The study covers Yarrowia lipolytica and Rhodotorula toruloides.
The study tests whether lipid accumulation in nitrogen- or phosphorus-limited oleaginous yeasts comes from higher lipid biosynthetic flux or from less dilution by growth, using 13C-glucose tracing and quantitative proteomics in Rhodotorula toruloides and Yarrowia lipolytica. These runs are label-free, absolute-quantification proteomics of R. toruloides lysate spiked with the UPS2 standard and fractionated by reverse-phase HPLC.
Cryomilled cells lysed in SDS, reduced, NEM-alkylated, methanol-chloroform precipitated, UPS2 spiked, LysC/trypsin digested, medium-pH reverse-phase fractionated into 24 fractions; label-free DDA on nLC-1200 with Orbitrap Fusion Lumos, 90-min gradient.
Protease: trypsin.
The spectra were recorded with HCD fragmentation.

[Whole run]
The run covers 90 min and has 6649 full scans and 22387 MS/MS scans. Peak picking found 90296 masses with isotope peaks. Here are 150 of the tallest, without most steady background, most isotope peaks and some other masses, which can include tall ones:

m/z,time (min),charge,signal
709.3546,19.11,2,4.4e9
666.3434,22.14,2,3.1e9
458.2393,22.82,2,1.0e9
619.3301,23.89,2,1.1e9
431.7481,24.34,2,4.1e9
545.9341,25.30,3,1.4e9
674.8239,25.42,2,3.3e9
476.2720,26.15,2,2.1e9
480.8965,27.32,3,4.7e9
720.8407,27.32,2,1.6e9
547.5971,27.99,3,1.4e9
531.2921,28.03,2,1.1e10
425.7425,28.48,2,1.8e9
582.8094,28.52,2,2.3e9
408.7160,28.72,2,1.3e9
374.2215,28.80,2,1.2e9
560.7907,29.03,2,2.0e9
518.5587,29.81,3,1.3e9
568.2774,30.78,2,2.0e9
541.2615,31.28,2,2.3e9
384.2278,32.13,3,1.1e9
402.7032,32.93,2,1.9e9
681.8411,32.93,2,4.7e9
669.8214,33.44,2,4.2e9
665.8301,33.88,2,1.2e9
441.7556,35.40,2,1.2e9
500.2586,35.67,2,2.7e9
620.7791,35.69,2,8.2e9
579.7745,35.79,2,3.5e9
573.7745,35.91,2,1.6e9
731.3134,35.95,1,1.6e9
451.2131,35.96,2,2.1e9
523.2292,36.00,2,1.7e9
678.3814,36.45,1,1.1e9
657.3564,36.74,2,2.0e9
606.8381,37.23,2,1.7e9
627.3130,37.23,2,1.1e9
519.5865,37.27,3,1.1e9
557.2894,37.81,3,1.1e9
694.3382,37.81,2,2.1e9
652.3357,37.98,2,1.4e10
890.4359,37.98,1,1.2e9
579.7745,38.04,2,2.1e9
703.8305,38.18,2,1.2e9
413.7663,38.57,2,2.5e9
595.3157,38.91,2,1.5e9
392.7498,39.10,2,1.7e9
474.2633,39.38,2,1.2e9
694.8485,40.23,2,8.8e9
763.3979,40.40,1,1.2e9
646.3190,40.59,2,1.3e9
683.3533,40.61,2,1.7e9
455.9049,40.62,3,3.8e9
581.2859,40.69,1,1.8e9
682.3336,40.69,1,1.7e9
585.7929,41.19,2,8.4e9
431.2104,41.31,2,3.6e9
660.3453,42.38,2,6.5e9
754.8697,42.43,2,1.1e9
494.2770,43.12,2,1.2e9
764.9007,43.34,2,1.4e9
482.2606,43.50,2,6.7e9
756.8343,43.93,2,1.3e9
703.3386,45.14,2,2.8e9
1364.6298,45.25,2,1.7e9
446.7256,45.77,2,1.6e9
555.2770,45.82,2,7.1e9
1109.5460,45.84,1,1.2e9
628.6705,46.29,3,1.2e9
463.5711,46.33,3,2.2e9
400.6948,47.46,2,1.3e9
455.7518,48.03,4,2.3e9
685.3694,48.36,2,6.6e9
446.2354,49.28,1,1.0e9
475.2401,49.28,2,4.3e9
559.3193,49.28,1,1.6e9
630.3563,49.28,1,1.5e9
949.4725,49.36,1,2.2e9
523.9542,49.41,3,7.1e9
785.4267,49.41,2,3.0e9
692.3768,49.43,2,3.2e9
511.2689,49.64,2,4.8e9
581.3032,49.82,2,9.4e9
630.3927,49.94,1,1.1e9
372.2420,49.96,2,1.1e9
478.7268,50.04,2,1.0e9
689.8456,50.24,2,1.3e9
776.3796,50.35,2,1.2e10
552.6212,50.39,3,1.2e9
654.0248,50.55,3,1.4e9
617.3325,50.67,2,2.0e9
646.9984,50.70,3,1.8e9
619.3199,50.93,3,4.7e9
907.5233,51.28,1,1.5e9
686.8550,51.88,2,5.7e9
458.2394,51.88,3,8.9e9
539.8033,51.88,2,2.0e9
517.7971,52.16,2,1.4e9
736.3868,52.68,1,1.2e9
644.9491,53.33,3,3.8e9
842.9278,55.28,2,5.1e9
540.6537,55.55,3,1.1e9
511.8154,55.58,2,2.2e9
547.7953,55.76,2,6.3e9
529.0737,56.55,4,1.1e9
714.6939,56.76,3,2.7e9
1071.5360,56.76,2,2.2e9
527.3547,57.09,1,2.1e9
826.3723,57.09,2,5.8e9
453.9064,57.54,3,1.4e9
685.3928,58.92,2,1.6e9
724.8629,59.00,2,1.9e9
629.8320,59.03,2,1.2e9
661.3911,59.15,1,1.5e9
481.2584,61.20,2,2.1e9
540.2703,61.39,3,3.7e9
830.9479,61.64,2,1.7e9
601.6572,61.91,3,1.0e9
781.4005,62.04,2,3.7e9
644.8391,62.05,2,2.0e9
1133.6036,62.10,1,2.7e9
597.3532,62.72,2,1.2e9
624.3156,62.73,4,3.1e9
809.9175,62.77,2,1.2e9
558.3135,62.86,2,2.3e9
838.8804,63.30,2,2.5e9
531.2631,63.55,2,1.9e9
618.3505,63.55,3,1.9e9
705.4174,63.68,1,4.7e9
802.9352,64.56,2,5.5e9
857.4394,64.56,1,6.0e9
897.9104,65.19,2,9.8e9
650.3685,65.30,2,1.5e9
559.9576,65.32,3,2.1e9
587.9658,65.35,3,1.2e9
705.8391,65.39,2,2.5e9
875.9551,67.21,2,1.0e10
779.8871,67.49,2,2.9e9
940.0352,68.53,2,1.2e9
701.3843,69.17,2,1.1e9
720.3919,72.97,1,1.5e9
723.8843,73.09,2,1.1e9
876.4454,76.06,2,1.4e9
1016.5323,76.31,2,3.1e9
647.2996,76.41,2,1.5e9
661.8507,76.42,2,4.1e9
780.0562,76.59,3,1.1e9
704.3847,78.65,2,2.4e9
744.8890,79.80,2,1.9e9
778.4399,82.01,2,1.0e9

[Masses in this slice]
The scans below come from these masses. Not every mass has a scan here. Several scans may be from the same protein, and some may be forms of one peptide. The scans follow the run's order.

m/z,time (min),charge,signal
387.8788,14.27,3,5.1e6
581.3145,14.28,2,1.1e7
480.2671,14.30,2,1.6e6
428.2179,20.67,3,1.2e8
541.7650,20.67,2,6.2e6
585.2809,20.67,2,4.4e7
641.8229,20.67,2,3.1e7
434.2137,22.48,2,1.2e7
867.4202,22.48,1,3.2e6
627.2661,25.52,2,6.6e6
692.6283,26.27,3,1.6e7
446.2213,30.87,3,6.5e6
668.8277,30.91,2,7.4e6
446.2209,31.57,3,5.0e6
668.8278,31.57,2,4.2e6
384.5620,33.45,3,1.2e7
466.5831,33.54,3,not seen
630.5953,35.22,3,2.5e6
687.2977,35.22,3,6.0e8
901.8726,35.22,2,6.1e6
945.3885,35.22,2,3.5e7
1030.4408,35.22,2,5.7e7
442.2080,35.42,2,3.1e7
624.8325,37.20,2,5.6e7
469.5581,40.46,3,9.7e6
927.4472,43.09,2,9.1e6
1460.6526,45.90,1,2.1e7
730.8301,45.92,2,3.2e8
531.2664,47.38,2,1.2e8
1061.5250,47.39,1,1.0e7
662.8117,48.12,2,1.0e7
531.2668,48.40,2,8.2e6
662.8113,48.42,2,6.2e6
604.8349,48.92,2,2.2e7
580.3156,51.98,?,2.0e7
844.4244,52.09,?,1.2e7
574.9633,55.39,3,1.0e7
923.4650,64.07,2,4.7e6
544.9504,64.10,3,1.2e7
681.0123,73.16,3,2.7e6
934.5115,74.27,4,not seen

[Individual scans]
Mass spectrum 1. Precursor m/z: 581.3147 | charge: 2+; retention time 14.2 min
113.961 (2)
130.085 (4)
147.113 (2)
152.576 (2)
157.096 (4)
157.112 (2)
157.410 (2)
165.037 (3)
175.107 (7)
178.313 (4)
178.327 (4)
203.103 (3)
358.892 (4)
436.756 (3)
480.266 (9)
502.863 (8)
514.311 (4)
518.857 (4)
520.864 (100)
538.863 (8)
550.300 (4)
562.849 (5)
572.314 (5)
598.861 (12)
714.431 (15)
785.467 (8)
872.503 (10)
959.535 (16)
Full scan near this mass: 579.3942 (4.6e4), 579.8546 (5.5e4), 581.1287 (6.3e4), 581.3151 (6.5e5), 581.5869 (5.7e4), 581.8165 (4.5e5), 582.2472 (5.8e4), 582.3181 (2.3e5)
Likeliest peptide: TTSSASLNRPK (99%)
Source protein: Arf-GAP domain-containing protein (AAT19DRAFT_9902, A0A2T0A198)
Marked peaks:
147.113,y1+
514.311,y4+
714.431,y6+
785.467,y7+
872.503,y8+
436.756,y8++
959.535,y9+
480.266,y9++
203.103,b2+
130.085,y1-NH3+
175.107,a2+
572.314,parent-H2O++

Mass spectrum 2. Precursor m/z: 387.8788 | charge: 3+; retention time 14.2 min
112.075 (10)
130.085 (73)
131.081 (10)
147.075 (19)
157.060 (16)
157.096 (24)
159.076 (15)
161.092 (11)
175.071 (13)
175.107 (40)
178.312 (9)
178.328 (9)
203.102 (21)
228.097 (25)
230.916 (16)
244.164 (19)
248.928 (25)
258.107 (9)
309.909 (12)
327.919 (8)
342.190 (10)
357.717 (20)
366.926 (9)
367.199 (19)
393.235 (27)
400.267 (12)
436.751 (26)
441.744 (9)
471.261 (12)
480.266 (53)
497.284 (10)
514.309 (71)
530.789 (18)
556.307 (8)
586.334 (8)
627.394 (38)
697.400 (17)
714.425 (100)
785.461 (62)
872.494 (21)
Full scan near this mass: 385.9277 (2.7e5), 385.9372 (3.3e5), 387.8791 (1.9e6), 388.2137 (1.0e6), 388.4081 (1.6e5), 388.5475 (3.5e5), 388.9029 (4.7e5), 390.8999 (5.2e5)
The same neutral mass as scan 1, at another charge and at about the same time. The peaks in common include scan 1's b2+, y4+, y6+, y7+, y8+, y8++ and y9++.
Likeliest peptide: TTSSASLNRPK (99%)
Source protein: Arf-GAP domain-containing protein (AAT19DRAFT_9902, A0A2T0A198)
Marked peaks:
244.164,y2+
400.267,y3+
514.309,y4+
627.394,y5+
714.425,y6+
357.717,y6++
785.461,y7+
393.235,y7++
872.494,y8+
436.751,y8++
480.266,y9++
530.789,y10++
203.102,b2+
130.085,y1-NH3+
497.284,y4-NH3+
697.400,y6-NH3+
471.261,y9-H2O++
175.107,a2+
131.081,int(SA-CO)
147.075,int(SS-CO)
157.060,int(SS-H2O)
159.076,int(SA)
175.071,int(SS)

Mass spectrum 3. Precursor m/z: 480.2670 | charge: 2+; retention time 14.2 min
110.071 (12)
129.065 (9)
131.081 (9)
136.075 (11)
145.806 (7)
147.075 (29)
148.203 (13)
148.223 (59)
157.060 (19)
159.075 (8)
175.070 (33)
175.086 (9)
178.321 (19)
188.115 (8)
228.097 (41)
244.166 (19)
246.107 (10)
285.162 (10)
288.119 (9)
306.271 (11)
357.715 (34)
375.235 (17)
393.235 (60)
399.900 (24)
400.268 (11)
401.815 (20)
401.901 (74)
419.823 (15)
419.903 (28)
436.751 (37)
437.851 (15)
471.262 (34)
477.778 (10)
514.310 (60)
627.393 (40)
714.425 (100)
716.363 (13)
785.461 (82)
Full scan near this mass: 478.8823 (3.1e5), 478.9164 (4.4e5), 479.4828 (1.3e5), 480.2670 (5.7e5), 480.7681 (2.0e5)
Against scan 2, the neutral mass is about 202.10 Da lighter. The two peak together, so the shorter may have broken off the longer in the ion source. Recurring here: that scan's y3+, y4+, y5+, y6+, y6++, y7+, y7++ and y8++.
Likeliest peptide: SSASLNRPK (99%)
Source protein: Arf-GAP domain-containing protein (AAT19DRAFT_9902, A0A2T0A198)
Marked peaks:
244.166,y2+
400.268,y3+
514.310,y4+
627.393,y5+
714.425,y6+
357.715,y6++
785.461,y7+
393.235,y7++
436.751,y8++
175.070,b2+
246.107,b3+
716.363,b7+
157.060,b2-H2O+
228.097,b3-H2O+
147.075,a2+
471.262,parent-H2O++
131.081,int(SA-CO)
159.075,int(SA)

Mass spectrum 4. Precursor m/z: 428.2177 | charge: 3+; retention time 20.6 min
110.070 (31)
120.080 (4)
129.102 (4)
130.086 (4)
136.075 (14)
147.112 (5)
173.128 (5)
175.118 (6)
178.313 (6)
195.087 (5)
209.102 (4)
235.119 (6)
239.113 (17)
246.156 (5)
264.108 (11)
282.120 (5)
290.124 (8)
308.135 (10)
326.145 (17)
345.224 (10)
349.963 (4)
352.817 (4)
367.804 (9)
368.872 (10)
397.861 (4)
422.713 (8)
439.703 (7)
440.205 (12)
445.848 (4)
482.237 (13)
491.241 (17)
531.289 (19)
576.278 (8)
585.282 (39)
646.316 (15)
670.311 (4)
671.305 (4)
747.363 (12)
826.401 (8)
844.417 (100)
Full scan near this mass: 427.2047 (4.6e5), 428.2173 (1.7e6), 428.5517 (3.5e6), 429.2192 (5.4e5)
Likeliest peptide: LSTHPTDGEVAR (99%)
Source protein: mitochondrial processing peptidase (FGENESH: predicted gene_11.13, A0A0K3CR23)
Marked peaks:
175.118,y1+
246.156,y2+
345.224,y3+
531.289,y5+
646.316,y6+
747.363,y7+
844.417,y8+
422.713,y8++
491.241,y9++
585.282,y11++
826.401,y8-H2O+
482.237,y9-H2O++
576.278,y11-H2O++
173.128,a2+
235.119,int(HP)
239.113,int(TH)
308.135,int(STH-H2O)
326.145,int(STH)
110.070,imm H

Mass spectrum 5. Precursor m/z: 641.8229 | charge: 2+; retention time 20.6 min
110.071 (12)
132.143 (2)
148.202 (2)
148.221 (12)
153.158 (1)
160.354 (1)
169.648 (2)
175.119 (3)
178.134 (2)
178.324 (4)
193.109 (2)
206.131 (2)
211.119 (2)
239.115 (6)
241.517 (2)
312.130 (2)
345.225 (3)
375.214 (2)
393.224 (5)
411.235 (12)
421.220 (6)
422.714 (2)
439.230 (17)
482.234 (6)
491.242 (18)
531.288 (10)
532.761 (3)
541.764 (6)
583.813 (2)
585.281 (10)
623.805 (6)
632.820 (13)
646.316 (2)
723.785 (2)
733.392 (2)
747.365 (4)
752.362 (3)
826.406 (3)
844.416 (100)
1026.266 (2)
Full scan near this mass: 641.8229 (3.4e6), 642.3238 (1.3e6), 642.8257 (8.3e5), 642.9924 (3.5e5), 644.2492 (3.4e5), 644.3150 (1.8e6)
Same neutral mass as scan 4, in a different charge state and at about the same time. The peaks in common include scan 4's y3+, y5+, y6+, y7+, y8+, y8++, y9++ and y11++.
Likeliest peptide: LSTHPTDGEVAR (99%)
Source protein: mitochondrial processing peptidase (FGENESH: predicted gene_11.13, A0A0K3CR23)
Marked peaks:
175.119,y1+
345.225,y3+
531.288,y5+
646.316,y6+
747.365,y7+
844.416,y8+
422.714,y8++
491.242,y9++
541.764,y10++
585.281,y11++
439.230,b4+
752.362,b7+
826.406,y8-H2O+
482.234,y9-H2O++
532.761,y10-H2O++
421.220,b4-H2O+
411.235,a4+
632.820,parent-H2O++
211.119,int(TH-CO)
239.115,int(TH)
110.071,imm H

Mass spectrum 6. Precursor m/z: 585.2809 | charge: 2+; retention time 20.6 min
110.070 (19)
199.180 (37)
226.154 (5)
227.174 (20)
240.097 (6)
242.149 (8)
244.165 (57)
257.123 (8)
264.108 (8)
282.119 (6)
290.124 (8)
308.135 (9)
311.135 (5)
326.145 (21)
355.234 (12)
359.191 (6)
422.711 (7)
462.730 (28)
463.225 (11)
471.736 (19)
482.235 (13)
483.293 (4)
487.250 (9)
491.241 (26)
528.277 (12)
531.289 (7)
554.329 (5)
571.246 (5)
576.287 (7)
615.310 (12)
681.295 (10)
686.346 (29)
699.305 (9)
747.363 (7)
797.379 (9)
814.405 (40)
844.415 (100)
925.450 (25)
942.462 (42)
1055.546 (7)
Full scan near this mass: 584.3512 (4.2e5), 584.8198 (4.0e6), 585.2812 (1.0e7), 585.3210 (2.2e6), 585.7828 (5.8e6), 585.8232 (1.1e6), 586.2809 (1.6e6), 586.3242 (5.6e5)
Against scan 5, this peptide measures about 113.08 Da lighter. The two peak together, so the shorter may have broken off the longer in the ion source. Recurring here: that scan's y5+, y7+, y8+, y8++ and y9++. Shifted by that mass: that scan's b4+ to 326.145 (b3+ here).
Likeliest peptide: STHPTDGEVAR (85%) or anything else (15%)
Source protein: mitochondrial processing peptidase (FGENESH: predicted gene_11.13, A0A0K3CR23)
Marked peaks:
531.289,y5+
747.363,y7+
844.415,y8+
422.711,y8++
491.241,y9++
326.145,b3+
482.235,y9-H2O++
308.135,b3-H2O+
311.135,b6-H2O++
110.070,imm H

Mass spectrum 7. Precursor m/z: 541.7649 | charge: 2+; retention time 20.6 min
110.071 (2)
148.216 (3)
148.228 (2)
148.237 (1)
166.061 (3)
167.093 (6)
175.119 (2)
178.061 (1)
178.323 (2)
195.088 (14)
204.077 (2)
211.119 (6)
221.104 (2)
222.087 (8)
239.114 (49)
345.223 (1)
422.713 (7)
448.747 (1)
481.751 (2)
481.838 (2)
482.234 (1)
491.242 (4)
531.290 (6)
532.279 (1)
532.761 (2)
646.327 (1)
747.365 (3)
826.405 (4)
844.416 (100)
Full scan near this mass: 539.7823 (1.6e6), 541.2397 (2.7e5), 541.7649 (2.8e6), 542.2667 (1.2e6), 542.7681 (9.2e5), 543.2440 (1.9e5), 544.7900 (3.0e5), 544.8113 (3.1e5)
Compared with scan 6, this peptide measures about 87.03 Da lighter. The two peak together, so the shorter may have broken off the longer in the ion source. Recurring here: that scan's y5+, y7+, y8+, y8++ and y9++. Shifted by that mass: scan 6's b3+ to 239.114 (b2+ here).
Likeliest peptide: THPTDGEVAR (99%)
Source protein: mitochondrial processing peptidase (FGENESH: predicted gene_11.13, A0A0K3CR23)
Marked peaks:
175.119,y1+
345.223,y3+
531.290,y5+
747.365,y7+
844.416,y8+
422.713,y8++
491.242,y9++
239.114,b2+
826.405,y8-H2O+
482.234,y9-H2O++
221.104,b2-H2O+
211.119,a2+
532.761,parent-H2O++
110.071,imm H

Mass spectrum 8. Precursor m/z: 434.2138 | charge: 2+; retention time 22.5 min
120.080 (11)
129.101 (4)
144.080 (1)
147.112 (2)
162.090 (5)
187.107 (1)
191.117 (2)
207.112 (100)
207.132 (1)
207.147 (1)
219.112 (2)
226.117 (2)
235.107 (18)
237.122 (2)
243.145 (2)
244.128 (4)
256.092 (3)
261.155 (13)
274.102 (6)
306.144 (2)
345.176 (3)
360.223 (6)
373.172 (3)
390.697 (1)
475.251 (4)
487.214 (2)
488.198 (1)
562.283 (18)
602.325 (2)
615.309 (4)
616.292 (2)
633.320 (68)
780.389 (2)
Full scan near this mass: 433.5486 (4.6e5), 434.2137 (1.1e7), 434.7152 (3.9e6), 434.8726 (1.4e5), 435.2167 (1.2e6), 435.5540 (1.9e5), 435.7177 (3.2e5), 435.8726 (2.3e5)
Likeliest peptide: SFASDVNK (99%)
Source protein: mitochondrial processing peptidase (FGENESH: predicted gene_11.13, A0A0K3CR23)
Marked peaks:
147.112,y1+
261.155,y2+
360.223,y3+
475.251,y4+
562.283,y5+
633.320,y6+
780.389,y7+
390.697,y7++
235.107,b2+
306.144,b3+
129.101,y1-H2O+
243.145,y2-H2O+
244.128,y2-NH3+
615.309,y6-H2O+
616.292,y6-NH3+
207.112,a2+
191.117,int(FA-CO)
219.112,int(FA)
256.092,int(ASD-H2O)
274.102,int(ASD)
373.172,int(ASDV)
120.080,imm F

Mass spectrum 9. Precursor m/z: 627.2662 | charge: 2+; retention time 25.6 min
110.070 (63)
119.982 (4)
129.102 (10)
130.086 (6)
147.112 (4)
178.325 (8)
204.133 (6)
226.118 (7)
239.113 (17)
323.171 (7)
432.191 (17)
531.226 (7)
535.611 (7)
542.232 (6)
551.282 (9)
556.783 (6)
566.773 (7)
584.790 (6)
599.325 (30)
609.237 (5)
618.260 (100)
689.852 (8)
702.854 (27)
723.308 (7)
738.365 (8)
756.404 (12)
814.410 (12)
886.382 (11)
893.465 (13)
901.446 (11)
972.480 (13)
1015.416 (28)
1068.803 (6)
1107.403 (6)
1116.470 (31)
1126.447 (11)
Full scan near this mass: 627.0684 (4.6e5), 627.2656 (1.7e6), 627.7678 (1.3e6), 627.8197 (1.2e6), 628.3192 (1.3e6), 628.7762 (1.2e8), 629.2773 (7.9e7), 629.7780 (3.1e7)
Likeliest peptide: HTEYYQC(nem)GK (99%)
Source protein: 1,3-beta-glucan synthase (AAT19DRAFT_15984, A0A2T0A5D3)
Marked peaks:
147.112,y1+
204.133,y2+
432.191,y3+
723.308,y5+
886.382,y6+
1015.416,y7+
1116.470,y8+
239.113,b2+
531.226,b4+
1107.403,b8+
129.102,y1-H2O+
130.086,y1-NH3+
618.260,parent-H2O++
110.070,imm H

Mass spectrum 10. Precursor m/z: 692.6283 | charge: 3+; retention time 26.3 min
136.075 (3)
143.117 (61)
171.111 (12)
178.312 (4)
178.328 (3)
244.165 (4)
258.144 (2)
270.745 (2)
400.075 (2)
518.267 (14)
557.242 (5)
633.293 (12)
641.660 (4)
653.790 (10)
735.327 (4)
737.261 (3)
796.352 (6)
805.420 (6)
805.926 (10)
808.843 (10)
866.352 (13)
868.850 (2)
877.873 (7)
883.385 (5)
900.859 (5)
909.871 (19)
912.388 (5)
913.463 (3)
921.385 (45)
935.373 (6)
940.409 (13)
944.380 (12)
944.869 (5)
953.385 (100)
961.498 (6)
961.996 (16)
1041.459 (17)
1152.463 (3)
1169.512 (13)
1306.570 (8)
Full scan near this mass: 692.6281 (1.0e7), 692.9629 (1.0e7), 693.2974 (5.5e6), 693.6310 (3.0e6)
Likeliest peptide: GISSDM(ox)YHQTGSYDANASR (99%)
Source protein: Arf-GAP domain-containing protein (AAT19DRAFT_9902, A0A2T0A198)
Marked peaks:
518.267,y5+
633.293,y6+
796.352,y7+
883.385,y8+
940.409,y9+
1041.459,y10+
1169.512,y11+
1306.570,y12+
653.790,y12++
735.327,y13++
808.843,y14++
866.352,y15++
909.871,y16++
953.385,y17++
171.111,b2+
258.144,b3+
877.873,y16-CH4SO++
900.859,y16-H2O++
921.385,y17-CH4SO++
944.380,y17-H2O++
944.869,y17-NH3++
143.117,a2+
136.075,imm Y

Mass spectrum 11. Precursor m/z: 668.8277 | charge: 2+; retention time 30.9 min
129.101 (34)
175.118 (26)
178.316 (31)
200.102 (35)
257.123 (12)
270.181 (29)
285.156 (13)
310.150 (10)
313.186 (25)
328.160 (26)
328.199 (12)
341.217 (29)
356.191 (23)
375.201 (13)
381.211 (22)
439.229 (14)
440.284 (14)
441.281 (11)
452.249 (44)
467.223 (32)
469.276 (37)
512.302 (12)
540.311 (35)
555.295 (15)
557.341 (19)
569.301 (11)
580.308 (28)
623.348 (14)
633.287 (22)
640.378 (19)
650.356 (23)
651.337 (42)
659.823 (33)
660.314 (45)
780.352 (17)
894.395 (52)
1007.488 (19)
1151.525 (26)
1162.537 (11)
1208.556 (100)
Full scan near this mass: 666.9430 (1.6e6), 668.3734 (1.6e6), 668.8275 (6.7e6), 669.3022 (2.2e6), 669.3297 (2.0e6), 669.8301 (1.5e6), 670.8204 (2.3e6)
Likeliest peptide: KGGSINFEEAER (99%)
Source protein: Arf-GAP domain-containing protein (AAT19DRAFT_9902, A0A2T0A198)
Marked peaks:
175.118,y1+
375.201,y3+
633.287,y5+
780.352,y6+
894.395,y7+
1007.488,y8+
1151.525,y10+
1208.556,y11+
1162.537,b11+
659.823,parent-H2O++
660.314,parent-NH3++

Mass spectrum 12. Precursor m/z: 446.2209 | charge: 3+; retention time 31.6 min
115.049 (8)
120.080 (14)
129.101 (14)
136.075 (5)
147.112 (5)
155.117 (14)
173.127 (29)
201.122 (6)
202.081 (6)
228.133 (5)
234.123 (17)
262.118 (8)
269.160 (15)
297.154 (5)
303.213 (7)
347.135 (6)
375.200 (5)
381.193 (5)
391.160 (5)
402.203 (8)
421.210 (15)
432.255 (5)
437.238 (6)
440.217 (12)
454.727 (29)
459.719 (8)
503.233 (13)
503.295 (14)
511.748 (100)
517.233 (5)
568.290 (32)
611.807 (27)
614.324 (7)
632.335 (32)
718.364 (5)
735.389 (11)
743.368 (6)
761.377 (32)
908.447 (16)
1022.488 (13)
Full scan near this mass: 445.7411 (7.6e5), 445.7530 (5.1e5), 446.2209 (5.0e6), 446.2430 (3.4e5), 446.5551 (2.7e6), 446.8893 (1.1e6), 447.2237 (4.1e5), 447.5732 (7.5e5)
Likeliest peptide: GGSINFEEAERK (99%)
Source protein: Arf-GAP domain-containing protein (AAT19DRAFT_9902, A0A2T0A198)
Marked peaks:
147.112,y1+
303.213,y2+
432.255,y3+
503.295,y4+
632.335,y5+
761.377,y6+
381.193,y6++
908.447,y7+
454.727,y7++
1022.488,y8+
511.748,y8++
568.290,y9++
611.807,y10++
115.049,b2+
202.081,b3+
129.101,y1-H2O+
614.324,y5-H2O+
743.368,y6-H2O+
503.233,y8-NH3++
297.154,b4-H2O+
440.217,parent-H2O+++
173.127,int(SI-CO)
201.122,int(SI)
228.133,int(IN)
234.123,int(NF-CO)
262.118,int(NF)
375.200,int(INF)
391.160,int(NFE)
120.080,imm F

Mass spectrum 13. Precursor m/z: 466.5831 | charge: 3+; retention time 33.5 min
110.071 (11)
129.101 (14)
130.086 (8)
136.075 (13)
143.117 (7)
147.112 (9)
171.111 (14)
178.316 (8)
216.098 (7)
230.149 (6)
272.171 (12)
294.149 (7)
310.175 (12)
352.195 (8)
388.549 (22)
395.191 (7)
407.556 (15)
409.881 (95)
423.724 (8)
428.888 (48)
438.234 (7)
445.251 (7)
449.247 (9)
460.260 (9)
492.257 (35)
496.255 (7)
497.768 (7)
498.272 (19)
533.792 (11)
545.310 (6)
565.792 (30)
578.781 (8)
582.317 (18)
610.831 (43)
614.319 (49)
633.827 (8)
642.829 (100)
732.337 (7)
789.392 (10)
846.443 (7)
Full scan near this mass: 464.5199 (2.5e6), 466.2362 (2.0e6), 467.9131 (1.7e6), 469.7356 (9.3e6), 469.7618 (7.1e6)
Likeliest peptide: LGPFHVRPAEM(ox)K (99%)
Source protein: PCI domain-containing protein (FGENESH: predicted gene_11.246, A0A0K3CJN9)
Marked peaks:
147.112,y1+
294.149,y2+
846.443,y7+
423.724,y7++
492.257,y8++
565.792,y9++
614.319,y10++
409.881,y10+++
642.829,y11++
428.888,y11+++
171.111,b2+
129.101,y1-H2O+
130.086,y1-NH3+
230.149,y2-CH4SO+
460.260,y8-CH4SO++
533.792,y9-CH4SO++
582.317,y10-CH4SO++
610.831,y11-CH4SO++
633.827,y11-H2O++
143.117,a2+
445.251,parent-CH4SO+++
110.071,imm H

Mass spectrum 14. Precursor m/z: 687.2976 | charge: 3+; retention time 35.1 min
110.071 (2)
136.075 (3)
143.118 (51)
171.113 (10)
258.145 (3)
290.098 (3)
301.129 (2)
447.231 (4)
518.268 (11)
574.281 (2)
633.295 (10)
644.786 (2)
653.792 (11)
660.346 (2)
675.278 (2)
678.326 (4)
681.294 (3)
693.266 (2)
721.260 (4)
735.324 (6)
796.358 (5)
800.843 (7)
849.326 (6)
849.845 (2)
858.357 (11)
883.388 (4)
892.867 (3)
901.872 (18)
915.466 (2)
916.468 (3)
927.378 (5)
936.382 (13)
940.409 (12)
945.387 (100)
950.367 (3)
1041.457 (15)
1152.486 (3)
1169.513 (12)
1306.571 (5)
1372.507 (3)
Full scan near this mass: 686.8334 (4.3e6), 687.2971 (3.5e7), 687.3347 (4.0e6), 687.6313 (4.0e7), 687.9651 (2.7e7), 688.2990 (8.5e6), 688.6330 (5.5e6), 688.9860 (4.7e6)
Compared with scan 10, this peptide measures about 15.99 Da lighter. Shared peaks include that scan's y7+, y8+, y9+, y10+, y11+, y12+, y12++ and y13++. Shifted by that mass, divided by the ion's charge: scan 10's y14++ to 800.843, y15++ to 858.357, y16++ to 901.872, y17++ to 945.387.
Likeliest peptide: GISSDMYHQTGSYDANASR (99%)
Source protein: Arf-GAP domain-containing protein (AAT19DRAFT_9902, A0A2T0A198)
Marked peaks:
447.231,y4+
518.268,y5+
633.295,y6+
796.358,y7+
883.388,y8+
940.409,y9+
1041.457,y10+
1169.513,y11+
1306.571,y12+
653.792,y12++
735.324,y13++
800.843,y14++
858.357,y15++
901.872,y16++
945.387,y17++
171.113,b2+
258.145,b3+
1152.486,y11-NH3+
644.786,y12-H2O++
849.845,y15-NH3++
892.867,y16-H2O++
936.382,y17-H2O++
143.118,a2+
681.294,parent-H2O+++
290.098,int(SSD)
301.129,int(YH)
110.071,imm H
136.075,imm Y

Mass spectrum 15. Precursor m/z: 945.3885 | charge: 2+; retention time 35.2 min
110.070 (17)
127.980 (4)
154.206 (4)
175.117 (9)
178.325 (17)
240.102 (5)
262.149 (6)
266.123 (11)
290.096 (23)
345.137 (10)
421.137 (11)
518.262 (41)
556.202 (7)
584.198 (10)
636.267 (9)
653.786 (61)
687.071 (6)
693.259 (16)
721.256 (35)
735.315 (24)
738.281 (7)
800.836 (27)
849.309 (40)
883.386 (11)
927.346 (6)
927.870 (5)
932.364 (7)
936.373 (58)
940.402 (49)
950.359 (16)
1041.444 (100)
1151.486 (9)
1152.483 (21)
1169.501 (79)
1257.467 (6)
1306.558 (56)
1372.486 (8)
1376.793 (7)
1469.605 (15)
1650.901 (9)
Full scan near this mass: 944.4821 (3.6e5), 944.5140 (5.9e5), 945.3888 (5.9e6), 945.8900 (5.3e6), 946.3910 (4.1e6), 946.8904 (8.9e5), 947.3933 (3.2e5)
Compared with scan 14, this peptide measures about 170.11 Da lighter. The two peak together, so the shorter may have broken off the longer in the ion source. Shared peaks include scan 14's y8+, y9+, y10+, y11+, y12+, y12++, y13++ and y14++.
Likeliest peptide: SSDMYHQTGSYDANASR (99%)
Source protein: Arf-GAP domain-containing protein (AAT19DRAFT_9902, A0A2T0A198)
Marked peaks:
175.117,y1+
262.149,y2+
518.262,y5+
883.386,y8+
940.402,y9+
1041.444,y10+
1169.501,y11+
1306.558,y12+
653.786,y12++
1469.605,y13+
735.315,y13++
800.836,y14++
290.096,b3+
421.137,b4+
584.198,b5+
721.256,b6+
849.309,b7+
950.359,b8+
1257.467,b11+
1372.486,b12+
1151.486,y11-H2O+
1152.483,y11-NH3+
556.202,a5+
693.259,a6+
936.373,parent-H2O++
266.123,int(HQ)
110.070,imm H

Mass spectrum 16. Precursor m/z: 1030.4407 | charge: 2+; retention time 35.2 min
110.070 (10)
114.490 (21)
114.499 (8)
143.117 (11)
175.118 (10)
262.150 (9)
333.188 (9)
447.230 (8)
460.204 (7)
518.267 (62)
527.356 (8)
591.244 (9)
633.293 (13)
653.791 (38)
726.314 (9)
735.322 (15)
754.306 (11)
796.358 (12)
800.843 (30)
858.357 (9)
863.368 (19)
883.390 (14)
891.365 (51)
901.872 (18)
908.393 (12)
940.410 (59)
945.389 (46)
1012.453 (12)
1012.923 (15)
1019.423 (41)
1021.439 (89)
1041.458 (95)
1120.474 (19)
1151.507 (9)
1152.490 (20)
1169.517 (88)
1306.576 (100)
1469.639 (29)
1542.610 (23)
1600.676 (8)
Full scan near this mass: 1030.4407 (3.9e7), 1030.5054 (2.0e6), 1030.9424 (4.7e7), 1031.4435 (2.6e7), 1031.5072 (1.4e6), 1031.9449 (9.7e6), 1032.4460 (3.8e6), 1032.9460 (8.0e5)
Same neutral mass as scan 14, in a different charge state and at about the same time. Recurring here: scan 14's y11+, y12+, y12++, y13++, y14++, y15++, y16++ and y17++.
Likeliest peptide: GISSDMYHQTGSYDANASR (99%)
Source protein: Arf-GAP domain-containing protein (AAT19DRAFT_9902, A0A2T0A198)
Marked peaks:
175.118,y1+
262.150,y2+
333.188,y3+
447.230,y4+
518.267,y5+
633.293,y6+
796.358,y7+
883.390,y8+
940.410,y9+
1041.458,y10+
1169.517,y11+
1306.576,y12+
653.791,y12++
1469.639,y13+
735.322,y13++
1600.676,y14+
800.843,y14++
858.357,y15++
901.872,y16++
945.389,y17++
460.204,b5+
591.244,b6+
754.306,b7+
891.365,b8+
1019.423,b9+
1120.474,b10+
1542.610,b14+
1151.507,y11-H2O+
1152.490,y11-NH3+
726.314,y13-H2O++
143.117,a2+
863.368,a8+
1021.439,parent-H2O++
110.070,imm H

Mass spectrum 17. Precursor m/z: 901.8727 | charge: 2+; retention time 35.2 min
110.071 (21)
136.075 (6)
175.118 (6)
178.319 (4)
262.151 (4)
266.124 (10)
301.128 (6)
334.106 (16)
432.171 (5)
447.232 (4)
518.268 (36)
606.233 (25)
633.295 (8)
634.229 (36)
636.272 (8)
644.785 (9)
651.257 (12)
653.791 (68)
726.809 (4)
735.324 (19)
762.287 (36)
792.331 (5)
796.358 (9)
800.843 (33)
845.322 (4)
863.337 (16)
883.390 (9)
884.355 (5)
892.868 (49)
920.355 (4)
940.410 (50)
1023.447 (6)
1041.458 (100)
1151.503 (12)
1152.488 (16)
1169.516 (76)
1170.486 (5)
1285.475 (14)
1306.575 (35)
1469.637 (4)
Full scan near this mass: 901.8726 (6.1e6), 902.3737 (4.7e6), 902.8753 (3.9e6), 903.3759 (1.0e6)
Compared with scan 15, the neutral mass is about 87.03 Da lighter. The two peak together, so the shorter may have broken off the longer in the ion source. The peaks in common include scan 15's y9+, y10+, y11+, y12+, y12++, y13+, y13++ and y14++. Shifted by that mass: that scan's b4+ to 334.106 (b3+ here), b6+ to 634.229 (b5+ here), b7+ to 762.287 (b6+ here), b8+ to 863.337 (b7+ here), b12+ to 1285.475 (b11+ here).
Likeliest peptide: SDMYHQTGSYDANASR (99%)
Source protein: Arf-GAP domain-containing protein (AAT19DRAFT_9902, A0A2T0A198)
Marked peaks:
175.118,y1+
262.151,y2+
447.232,y4+
518.268,y5+
633.295,y6+
796.358,y7+
883.390,y8+
940.410,y9+
1041.458,y10+
1169.516,y11+
1306.575,y12+
653.791,y12++
1469.637,y13+
735.324,y13++
800.843,y14++
334.106,b3+
634.229,b5+
762.287,b6+
863.337,b7+
920.355,b8+
1285.475,b11+
1023.447,y10-H2O+
1151.503,y11-H2O+
1152.488,y11-NH3+
644.785,y12-H2O++
726.809,y13-NH3++
792.331,y14-NH3++
845.322,b7-H2O+
606.233,a5+
892.868,parent-H2O++
266.124,int(HQ)
301.128,int(YH)
432.171,int(MYH)
110.071,imm H
136.075,imm Y

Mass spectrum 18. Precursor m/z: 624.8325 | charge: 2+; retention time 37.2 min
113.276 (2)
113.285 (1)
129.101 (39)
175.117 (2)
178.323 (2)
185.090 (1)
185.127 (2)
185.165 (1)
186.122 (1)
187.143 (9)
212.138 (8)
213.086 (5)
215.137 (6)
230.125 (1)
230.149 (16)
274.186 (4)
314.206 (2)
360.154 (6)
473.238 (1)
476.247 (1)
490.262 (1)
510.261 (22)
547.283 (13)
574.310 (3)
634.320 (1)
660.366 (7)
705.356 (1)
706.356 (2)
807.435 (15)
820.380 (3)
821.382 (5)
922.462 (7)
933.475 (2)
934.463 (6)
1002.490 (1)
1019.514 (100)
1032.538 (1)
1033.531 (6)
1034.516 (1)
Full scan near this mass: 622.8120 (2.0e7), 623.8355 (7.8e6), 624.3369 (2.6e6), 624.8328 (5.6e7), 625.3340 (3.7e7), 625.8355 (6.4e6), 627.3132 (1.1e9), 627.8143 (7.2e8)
Likeliest peptide: TKPDFIGSEVR (99%)
Source protein: mitochondrial processing peptidase (FGENESH: predicted gene_11.13, A0A0K3CR23)
Marked peaks:
175.117,y1+
274.186,y2+
490.262,y4+
547.283,y5+
660.366,y6+
807.435,y7+
922.462,y8+
1019.514,y9+
510.261,y9++
574.310,y10++
230.149,b2+
473.238,y4-NH3+
1002.490,y9-NH3+
212.138,b2-H2O+
185.090,int(PD-CO)
213.086,int(PD)
360.154,int(PDF)
Probably mixed in: TIVIDASAGSGQK, charge 2, m/z 623.84; its peaks: b2+ 215.137, b3+ 314.206, y5+ 476.247, y8+ 705.356, y9+ 820.380

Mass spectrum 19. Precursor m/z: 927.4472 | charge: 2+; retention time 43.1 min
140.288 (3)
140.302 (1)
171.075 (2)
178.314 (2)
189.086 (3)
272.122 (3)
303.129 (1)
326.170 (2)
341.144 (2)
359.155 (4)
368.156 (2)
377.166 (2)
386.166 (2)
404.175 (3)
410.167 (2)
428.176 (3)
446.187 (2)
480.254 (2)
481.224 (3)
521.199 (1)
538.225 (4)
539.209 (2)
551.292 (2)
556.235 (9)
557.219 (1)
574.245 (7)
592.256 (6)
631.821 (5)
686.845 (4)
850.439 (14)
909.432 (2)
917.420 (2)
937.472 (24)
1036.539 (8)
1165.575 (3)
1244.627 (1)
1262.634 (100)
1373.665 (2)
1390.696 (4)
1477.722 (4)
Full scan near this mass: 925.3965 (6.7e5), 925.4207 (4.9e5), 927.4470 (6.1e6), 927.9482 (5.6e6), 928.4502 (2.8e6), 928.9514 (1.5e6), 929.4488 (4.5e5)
Likeliest peptide: TSTSSQPEVSPTTASFAR (99%)
Source protein: Uncharacterized protein (FGENESH: predicted gene_1.135, A0A0K3C3Z9)
Marked peaks:
480.254,y4+
551.292,y5+
850.439,y8+
937.472,y9+
1036.539,y10+
1165.575,y11+
1262.634,y12+
631.821,y12++
1390.696,y13+
1477.722,y14+
189.086,b2+
377.166,b4+
592.256,b6+
917.420,b9+
1244.627,y12-H2O+
1373.665,y13-NH3+
686.845,y13-H2O++
171.075,b2-H2O+
272.122,b3-H2O+
359.155,b4-H2O+
446.187,b5-H2O+
574.245,b6-H2O+
303.129,int(SSQ)
326.170,int(PEV)
404.175,int(TSSQ)

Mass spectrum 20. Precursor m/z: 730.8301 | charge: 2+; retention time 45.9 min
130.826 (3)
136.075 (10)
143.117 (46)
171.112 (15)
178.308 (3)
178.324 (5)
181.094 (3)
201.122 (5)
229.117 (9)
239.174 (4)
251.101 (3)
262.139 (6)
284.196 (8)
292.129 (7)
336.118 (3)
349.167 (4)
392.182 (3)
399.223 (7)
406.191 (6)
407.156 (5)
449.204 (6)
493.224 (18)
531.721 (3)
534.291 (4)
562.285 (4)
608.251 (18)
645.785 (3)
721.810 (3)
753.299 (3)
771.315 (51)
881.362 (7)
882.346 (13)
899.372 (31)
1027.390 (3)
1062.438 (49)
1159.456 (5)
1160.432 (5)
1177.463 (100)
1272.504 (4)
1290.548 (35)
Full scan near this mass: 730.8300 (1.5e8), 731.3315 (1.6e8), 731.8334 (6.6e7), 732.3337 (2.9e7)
Likeliest peptide: GIIDYQYDSGSDK (99%)
Source protein: PCI domain-containing protein (FGENESH: predicted gene_11.246, A0A0K3CJN9)
Marked peaks:
262.139,y2+
349.167,y3+
406.191,y4+
493.224,y5+
608.251,y6+
771.315,y7+
899.372,y8+
1062.438,y9+
531.721,y9++
1177.463,y10+
1290.548,y11+
171.112,b2+
284.196,b3+
399.223,b4+
562.285,b5+
753.299,y7-H2O+
881.362,y8-H2O+
882.346,y8-NH3+
1159.456,y10-H2O+
1160.432,y10-NH3+
143.117,a2+
534.291,a5+
201.122,int(ID-CO)
229.117,int(ID)
292.129,int(YQ)
392.182,int(IDY)
407.156,int(DYQ)
136.075,imm Y

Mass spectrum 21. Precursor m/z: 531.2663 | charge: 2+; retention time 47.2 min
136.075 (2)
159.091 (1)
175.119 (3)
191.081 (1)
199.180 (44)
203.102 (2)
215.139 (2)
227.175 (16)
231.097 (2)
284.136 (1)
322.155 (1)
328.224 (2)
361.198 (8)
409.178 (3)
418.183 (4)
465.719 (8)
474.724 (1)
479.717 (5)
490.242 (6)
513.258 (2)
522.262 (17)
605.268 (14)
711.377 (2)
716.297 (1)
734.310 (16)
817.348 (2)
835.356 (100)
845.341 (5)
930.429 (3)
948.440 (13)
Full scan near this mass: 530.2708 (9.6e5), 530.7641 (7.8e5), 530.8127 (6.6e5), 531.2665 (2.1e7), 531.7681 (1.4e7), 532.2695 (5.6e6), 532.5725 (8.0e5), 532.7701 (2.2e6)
Likeliest peptide: LLTEDEWR (99%)
Source protein: Cyclin-dependent kinases regulatory subunit (AAT19DRAFT_15552, A0A2T0A7K6)
Marked peaks:
175.119,y1+
361.198,y2+
490.242,y3+
605.268,y4+
734.310,y5+
835.356,y6+
418.183,y6++
948.440,y7+
474.724,y7++
227.175,b2+
328.224,b3+
716.297,y5-H2O+
817.348,y6-H2O+
409.178,y6-H2O++
930.429,y7-H2O+
465.719,y7-H2O++
199.180,a2+
522.262,parent-H2O++
203.102,int(TE-CO)
215.139,int(LT)
231.097,int(TE)
159.091,imm W

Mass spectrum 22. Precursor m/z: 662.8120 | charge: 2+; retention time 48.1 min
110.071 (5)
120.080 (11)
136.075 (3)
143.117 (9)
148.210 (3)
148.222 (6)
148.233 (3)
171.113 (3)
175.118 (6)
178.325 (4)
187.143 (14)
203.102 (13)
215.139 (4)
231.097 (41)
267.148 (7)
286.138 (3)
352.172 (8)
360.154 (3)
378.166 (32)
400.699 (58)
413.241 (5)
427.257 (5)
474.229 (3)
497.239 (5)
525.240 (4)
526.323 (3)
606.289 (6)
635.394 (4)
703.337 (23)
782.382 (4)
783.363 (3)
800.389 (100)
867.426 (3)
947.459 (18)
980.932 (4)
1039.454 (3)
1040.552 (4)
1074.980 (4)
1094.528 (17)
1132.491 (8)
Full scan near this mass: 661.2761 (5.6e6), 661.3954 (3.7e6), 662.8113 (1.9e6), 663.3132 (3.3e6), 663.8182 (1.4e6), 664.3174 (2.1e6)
Likeliest peptide: TEFFPPGSEASR (99%)
Source protein: 1,3-beta-glucan synthase (AAT19DRAFT_15984, A0A2T0A5D3)
Marked peaks:
175.118,y1+
606.289,y6+
703.337,y7+
352.172,y7++
800.389,y8+
400.699,y8++
947.459,y9+
474.229,y9++
1094.528,y10+
231.097,b2+
378.166,b3+
782.382,y8-H2O+
783.363,y8-NH3+
360.154,b3-H2O+
1132.491,b11-H2O+
203.102,a2+
120.080,imm F

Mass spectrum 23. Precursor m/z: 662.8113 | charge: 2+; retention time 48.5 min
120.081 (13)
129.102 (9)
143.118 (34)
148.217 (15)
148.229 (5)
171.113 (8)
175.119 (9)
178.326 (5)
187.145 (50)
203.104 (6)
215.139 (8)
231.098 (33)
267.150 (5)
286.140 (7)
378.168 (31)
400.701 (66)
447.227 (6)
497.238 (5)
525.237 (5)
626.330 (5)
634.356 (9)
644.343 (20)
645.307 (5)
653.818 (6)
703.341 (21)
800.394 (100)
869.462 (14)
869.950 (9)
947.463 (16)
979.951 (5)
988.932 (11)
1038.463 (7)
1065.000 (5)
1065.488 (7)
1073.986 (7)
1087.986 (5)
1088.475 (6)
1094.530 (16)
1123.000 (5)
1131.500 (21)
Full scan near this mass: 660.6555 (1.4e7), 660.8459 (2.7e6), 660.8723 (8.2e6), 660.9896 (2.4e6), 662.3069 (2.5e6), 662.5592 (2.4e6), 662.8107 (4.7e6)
The same precursor as scan 22 and at about the same time. Recurring here: scan 22's b2+, b3+, y1+, y7+, y8+, y8++, y9+ and y10+.
Likeliest peptide: TEFFPPGSEASR (90%)
Source protein: 1,3-beta-glucan synthase (AAT19DRAFT_15984, A0A2T0A5D3)
Marked peaks:
175.119,y1+
703.341,y7+
800.394,y8+
400.701,y8++
947.463,y9+
1094.530,y10+
231.098,b2+
378.168,b3+
525.237,b4+
203.104,a2+
120.081,imm F

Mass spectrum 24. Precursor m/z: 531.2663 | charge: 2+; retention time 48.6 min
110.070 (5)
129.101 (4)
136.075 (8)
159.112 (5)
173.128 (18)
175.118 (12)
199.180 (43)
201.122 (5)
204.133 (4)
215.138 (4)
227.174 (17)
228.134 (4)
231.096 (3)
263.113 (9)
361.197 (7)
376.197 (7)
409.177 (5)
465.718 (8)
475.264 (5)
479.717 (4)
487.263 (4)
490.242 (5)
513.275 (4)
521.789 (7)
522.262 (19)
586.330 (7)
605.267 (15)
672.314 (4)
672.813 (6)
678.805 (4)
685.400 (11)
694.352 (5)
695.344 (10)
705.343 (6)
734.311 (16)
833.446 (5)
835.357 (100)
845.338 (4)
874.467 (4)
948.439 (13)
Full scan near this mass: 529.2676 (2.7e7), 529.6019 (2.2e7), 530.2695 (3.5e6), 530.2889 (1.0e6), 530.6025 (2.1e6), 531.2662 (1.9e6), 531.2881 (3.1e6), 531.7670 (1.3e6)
The same precursor as scan 21. The peaks in common include scan 21's b2+, y1+, y2+, y3+, y4+, y5+, y6+ and y7+.
Likeliest peptide: LLTEDEWR (99%)
Source protein: Cyclin-dependent kinases regulatory subunit (AAT19DRAFT_15552, A0A2T0A7K6)
Marked peaks:
175.118,y1+
361.197,y2+
490.242,y3+
605.267,y4+
734.311,y5+
835.357,y6+
948.439,y7+
227.174,b2+
409.177,y6-H2O++
465.718,y7-H2O++
199.180,a2+
522.262,parent-H2O++
215.138,int(LT)
231.096,int(TE)

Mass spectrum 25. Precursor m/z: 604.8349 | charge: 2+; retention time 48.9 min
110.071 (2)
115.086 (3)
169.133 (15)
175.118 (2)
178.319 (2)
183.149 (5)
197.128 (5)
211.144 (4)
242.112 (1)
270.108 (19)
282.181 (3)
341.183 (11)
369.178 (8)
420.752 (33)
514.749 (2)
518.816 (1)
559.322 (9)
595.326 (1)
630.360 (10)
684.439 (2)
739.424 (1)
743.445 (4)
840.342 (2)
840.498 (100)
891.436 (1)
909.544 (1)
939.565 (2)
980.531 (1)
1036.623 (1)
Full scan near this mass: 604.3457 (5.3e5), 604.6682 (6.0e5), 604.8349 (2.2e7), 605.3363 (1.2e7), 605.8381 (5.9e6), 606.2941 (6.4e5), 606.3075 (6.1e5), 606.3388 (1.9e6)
Likeliest peptide: GDPVPIAPTVSR (99%)
Source protein: Uncharacterized protein (FGENESH: predicted gene_1.135, A0A0K3C3Z9)
Marked peaks:
175.118,y1+
559.322,y5+
630.360,y6+
743.445,y7+
840.498,y8+
420.752,y8++
939.565,y9+
1036.623,y10+
518.816,y10++
270.108,b3+
369.178,b4+
242.112,a3+
341.183,a4+
169.133,int(PV-CO)
183.149,int(PI-CO)
197.128,int(PV)
211.144,int(PI)
282.181,int(PIA)

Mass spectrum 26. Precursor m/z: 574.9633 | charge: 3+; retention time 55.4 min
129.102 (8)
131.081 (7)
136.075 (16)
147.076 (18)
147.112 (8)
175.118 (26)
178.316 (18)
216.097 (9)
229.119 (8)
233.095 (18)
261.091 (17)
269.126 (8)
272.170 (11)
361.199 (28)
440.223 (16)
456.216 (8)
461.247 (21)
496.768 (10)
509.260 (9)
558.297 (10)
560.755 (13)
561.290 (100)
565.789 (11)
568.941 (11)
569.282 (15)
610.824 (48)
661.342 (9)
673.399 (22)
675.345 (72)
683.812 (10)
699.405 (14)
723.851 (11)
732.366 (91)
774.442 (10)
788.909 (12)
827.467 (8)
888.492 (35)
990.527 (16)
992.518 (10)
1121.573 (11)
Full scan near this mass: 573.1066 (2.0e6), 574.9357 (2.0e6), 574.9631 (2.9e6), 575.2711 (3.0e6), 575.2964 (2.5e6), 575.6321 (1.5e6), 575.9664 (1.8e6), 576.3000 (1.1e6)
Likeliest peptide: RSQHQLELEVENLGA (99%)
Source protein: mitochondrial processing peptidase (FGENESH: predicted gene_11.13, A0A0K3CR23)
Marked peaks:
147.076,y2+
509.260,b4+
440.223,b7++
496.768,b8++
1121.573,b9+
561.290,b9++
610.824,b10++
675.345,b11++
732.366,b12++
788.909,b13++
723.851,b12-NH3++
216.097,int(SQ)
229.119,int(EV)

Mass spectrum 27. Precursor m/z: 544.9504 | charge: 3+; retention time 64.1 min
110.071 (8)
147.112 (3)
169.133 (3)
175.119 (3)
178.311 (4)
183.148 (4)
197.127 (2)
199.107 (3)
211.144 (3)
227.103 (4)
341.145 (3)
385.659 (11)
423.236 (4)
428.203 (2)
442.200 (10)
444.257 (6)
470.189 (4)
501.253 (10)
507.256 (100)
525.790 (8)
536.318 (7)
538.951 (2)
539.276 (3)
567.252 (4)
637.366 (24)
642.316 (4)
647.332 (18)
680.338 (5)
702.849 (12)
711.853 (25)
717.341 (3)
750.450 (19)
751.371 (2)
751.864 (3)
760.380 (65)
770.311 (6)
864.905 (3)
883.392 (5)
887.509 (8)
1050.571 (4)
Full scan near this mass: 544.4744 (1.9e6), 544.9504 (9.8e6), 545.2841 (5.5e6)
Likeliest peptide: LPENEYHLTLTFR (99%)
Source protein: PCI domain-containing protein (FGENESH: predicted gene_11.246, A0A0K3CJN9)
Marked peaks:
175.119,y1+
423.236,y3+
536.318,y4+
637.366,y5+
750.450,y6+
887.509,y7+
444.257,y7++
1050.571,y8+
525.790,y8++
647.332,y10++
711.853,y11++
760.380,y12++
507.256,y12+++
211.144,b2+
883.392,b7+
442.200,b7++
702.849,y11-H2O++
751.371,y12-H2O++
751.864,y12-NH3++
183.148,a2+
538.951,parent-H2O+++
539.276,parent-NH3+++
199.107,int(PE-CO)
227.103,int(PE)
341.145,int(PEN)
470.189,int(PENE)
770.311,int(PENEYH)
110.071,imm H

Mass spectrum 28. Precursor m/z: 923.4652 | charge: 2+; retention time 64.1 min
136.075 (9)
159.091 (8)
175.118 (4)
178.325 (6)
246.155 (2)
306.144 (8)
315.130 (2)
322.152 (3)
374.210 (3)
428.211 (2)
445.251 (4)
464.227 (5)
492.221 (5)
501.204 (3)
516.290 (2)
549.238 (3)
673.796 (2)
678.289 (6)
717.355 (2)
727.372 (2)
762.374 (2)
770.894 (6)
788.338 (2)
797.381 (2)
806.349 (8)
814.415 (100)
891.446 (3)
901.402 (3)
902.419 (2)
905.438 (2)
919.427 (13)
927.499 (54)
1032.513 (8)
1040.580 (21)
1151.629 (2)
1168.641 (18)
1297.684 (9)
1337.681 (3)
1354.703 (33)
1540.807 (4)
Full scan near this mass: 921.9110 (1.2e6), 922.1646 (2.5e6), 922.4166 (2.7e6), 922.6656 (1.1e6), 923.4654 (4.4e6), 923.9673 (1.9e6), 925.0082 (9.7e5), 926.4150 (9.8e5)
Likeliest peptide: AAYWGEQILPNSAAQAR (99%)
Source protein: BY PROTMAP: gi|647399005|emb|CDR43369.1| RHTO0S08e00826g1_1 [Rhodosporidium toruloides] (FGENESH: predicted gene_5.290, A0A0K3CAW2)
Marked peaks:
175.118,y1+
246.155,y2+
374.210,y3+
445.251,y4+
516.290,y5+
717.355,y7+
814.415,y8+
927.499,y9+
1040.580,y10+
1168.641,y11+
1297.684,y12+
1354.703,y13+
770.894,y14++
306.144,b3+
492.221,b4+
549.238,b5+
678.289,b6+
806.349,b7+
919.427,b8+
1032.513,b9+
797.381,y8-NH3+
1151.629,y11-NH3+
1337.681,y13-NH3+
762.374,y14-NH3++
788.338,b7-H2O+
464.227,a4+
315.130,int(GEQ)
428.211,int(GEQI)
136.075,imm Y
159.091,imm W

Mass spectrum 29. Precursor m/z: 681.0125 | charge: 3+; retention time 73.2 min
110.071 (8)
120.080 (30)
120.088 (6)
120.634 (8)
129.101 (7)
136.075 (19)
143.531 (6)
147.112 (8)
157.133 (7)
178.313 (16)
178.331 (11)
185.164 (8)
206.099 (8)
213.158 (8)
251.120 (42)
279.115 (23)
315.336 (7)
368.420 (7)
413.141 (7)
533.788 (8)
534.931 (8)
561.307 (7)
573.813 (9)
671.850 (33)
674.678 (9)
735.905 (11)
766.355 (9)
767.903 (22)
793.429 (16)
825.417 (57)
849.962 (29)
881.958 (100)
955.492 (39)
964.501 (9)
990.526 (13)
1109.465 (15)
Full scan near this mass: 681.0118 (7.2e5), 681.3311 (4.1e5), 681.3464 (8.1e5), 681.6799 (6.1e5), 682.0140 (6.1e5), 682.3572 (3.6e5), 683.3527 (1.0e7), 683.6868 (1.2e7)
Likeliest peptide: MFLDQM(ox)IRPAEVAAFASK (90%)
Source protein: PCI domain-containing protein (FGENESH: predicted gene_11.246, A0A0K3CJN9)
Marked peaks:
147.112,y1+
990.526,y10+
573.813,y11++
767.903,y14++
825.417,y15++
881.958,y16++
955.492,y17++
279.115,b2+
129.101,y1-H2O+
735.905,y14-CH4SO++
849.962,y16-CH4SO++
251.120,a2+
120.080,imm F

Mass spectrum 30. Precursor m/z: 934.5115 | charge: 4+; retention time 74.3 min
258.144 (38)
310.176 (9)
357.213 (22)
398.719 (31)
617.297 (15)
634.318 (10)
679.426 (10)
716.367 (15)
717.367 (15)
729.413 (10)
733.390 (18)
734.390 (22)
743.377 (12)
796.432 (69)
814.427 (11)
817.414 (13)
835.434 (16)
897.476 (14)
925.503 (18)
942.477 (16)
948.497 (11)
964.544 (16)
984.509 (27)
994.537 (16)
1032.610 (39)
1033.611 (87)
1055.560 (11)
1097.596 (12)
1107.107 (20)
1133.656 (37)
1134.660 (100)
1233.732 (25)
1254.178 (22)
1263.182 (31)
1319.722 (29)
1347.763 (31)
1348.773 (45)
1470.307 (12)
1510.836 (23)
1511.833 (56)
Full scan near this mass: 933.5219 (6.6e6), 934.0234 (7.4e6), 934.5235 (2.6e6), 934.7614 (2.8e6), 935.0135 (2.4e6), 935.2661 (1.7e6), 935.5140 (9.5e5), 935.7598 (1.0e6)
Likeliest peptide: KPLSPAPAMTPPLVGLGGSRPSTPGGTLLSTPPATSAPR (60%) or anything else (40%)
Source protein: Arf-GAP domain-containing protein (AAT19DRAFT_9902, A0A2T0A198), if the peptide is right
Marked peaks:
796.432,y8+
398.719,y8++
897.476,y9+
984.509,y10+
1097.596,y11+
994.537,b10+
729.413,b15++
964.544,b20++
1107.107,b23++
1263.182,b27++
1319.722,b28++
1470.307,b31++
1254.178,b27-H2O++
Probably mixed in: TGVVYNVTPSAVGVIVYK, charge 2, m/z 933.52; its peaks: b3+ 258.144, y2+ 310.176, b4+ 357.213, b6+ 634.318, b7+ 733.390, y10+ 1032.610, y11+ 1133.656

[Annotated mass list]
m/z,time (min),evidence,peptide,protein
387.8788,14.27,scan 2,TTSSASLNRPK,Arf-GAP domain-containing protein (A0A2T0A198)
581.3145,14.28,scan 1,TTSSASLNRPK,Arf-GAP domain-containing protein (A0A2T0A198)
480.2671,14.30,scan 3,SSASLNRPK,Arf-GAP domain-containing protein (A0A2T0A198)
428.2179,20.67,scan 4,LSTHPTDGEVAR,mitochondrial processing peptidase (A0A0K3CR23)
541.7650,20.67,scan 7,THPTDGEVAR,mitochondrial processing peptidase (A0A0K3CR23)
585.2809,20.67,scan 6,STHPTDGEVAR,mitochondrial processing peptidase (A0A0K3CR23)
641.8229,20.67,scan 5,LSTHPTDGEVAR,mitochondrial processing peptidase (A0A0K3CR23)
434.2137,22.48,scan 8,SFASDVNK,mitochondrial processing peptidase (A0A0K3CR23)
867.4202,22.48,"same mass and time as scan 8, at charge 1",SFASDVNK,mitochondrial processing peptidase (A0A0K3CR23)
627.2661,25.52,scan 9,HTEYYQC(nem)GK,"1,3-beta-glucan synthase (A0A2T0A5D3)"
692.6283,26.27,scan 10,GISSDM(ox)YHQTGSYDANASR,Arf-GAP domain-containing protein (A0A2T0A198)
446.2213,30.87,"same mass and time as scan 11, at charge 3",KGGSINFEEAER,Arf-GAP domain-containing protein (A0A2T0A198)
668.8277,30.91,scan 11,KGGSINFEEAER,Arf-GAP domain-containing protein (A0A2T0A198)
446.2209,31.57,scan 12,GGSINFEEAERK,Arf-GAP domain-containing protein (A0A2T0A198)
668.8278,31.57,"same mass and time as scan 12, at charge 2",GGSINFEEAERK,Arf-GAP domain-containing protein (A0A2T0A198)
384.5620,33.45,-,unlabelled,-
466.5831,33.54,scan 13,LGPFHVRPAEM(ox)K,PCI domain-containing protein (A0A0K3CJN9)
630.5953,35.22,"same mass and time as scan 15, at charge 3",SSDMYHQTGSYDANASR,Arf-GAP domain-containing protein (A0A2T0A198)
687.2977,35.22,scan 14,GISSDMYHQTGSYDANASR,Arf-GAP domain-containing protein (A0A2T0A198)
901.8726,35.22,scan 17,SDMYHQTGSYDANASR,Arf-GAP domain-containing protein (A0A2T0A198)
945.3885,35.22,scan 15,SSDMYHQTGSYDANASR,Arf-GAP domain-containing protein (A0A2T0A198)
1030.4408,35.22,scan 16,GISSDMYHQTGSYDANASR,Arf-GAP domain-containing protein (A0A2T0A198)
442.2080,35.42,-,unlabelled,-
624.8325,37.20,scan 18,TKPDFIGSEVR,mitochondrial processing peptidase (A0A0K3CR23)
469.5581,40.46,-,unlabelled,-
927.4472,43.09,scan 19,TSTSSQPEVSPTTASFAR,Uncharacterized protein (A0A0K3C3Z9)
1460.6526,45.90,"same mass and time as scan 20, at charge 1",GIIDYQYDSGSDK,PCI domain-containing protein (A0A0K3CJN9)
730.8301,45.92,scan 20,GIIDYQYDSGSDK,PCI domain-containing protein (A0A0K3CJN9)
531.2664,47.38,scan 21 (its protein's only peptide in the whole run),LLTEDEWR,Cyclin-dependent kinases regulatory subunit (A0A2T0A7K6) (rests on one peptide)
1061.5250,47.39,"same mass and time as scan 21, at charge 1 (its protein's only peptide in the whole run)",LLTEDEWR,Cyclin-dependent kinases regulatory subunit (A0A2T0A7K6) (rests on one peptide)
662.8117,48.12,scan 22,TEFFPPGSEASR,"1,3-beta-glucan synthase (A0A2T0A5D3)"
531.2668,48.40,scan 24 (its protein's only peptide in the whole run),LLTEDEWR,Cyclin-dependent kinases regulatory subunit (A0A2T0A7K6) (rests on one peptide)
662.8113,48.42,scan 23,TEFFPPGSEASR,"1,3-beta-glucan synthase (A0A2T0A5D3)"
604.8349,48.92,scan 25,GDPVPIAPTVSR,Uncharacterized protein (A0A0K3C3Z9)
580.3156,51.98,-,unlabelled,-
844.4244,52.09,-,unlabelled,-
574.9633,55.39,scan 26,RSQHQLELEVENLGA,mitochondrial processing peptidase (A0A0K3CR23)
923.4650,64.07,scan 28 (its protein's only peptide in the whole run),AAYWGEQILPNSAAQAR,BY PROTMAP: gi|647399005|emb|CDR43369.1| RHTO0S08e00826g1_1 [Rhodosporidium toruloides] (A0A0K3CAW2) (rests on one peptide)
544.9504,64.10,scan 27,LPENEYHLTLTFR,PCI domain-containing protein (A0A0K3CJN9)
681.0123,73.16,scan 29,MFLDQM(ox)IRPAEVAAFASK,PCI domain-containing protein (A0A0K3CJN9)
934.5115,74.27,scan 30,KPLSPAPAMTPPLVGLGGSRPSTPGGTLLSTPPATSAPR (uncertain),"Arf-GAP domain-containing protein (A0A2T0A198), if the peptide is right"

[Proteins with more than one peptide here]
- Scans 1, 2, 3, 10, 11, 12, 14, 15, 16 and 17: 7 peptides of Arf-GAP domain-containing protein (AAT19DRAFT_9902, A0A2T0A198). These scans cover residues 217-227, 269-281 and 406-424 of its 510 residues. Scan 30 may belong here too.
- Scans 4, 5, 6, 7, 8, 18 and 26: 6 peptides of mitochondrial processing peptidase (FGENESH: predicted gene_11.13, A0A0K3CR23). These scans cover residues 87-101, 118-125, 252-262 and 366-377 of its 467 residues.
- Scans 9, 22 and 23: 2 peptides of 1,3-beta-glucan synthase (AAT19DRAFT_15984, A0A2T0A5D3). These scans cover residues 756-767 and 1177-1185 of its 1763 residues.
- Scans 13, 20, 27 and 29: 4 peptides of PCI domain-containing protein (FGENESH: predicted gene_11.246, A0A0K3CJN9). These scans cover residues 733-744, 839-851, 960-972 and 1254-1271 of its 1445 residues.
- Scans 19 and 25: 2 peptides of Uncharacterized protein (FGENESH: predicted gene_1.135, A0A0K3C3Z9). These scans cover residues 373-384 and 545-562 of its 1009 residues.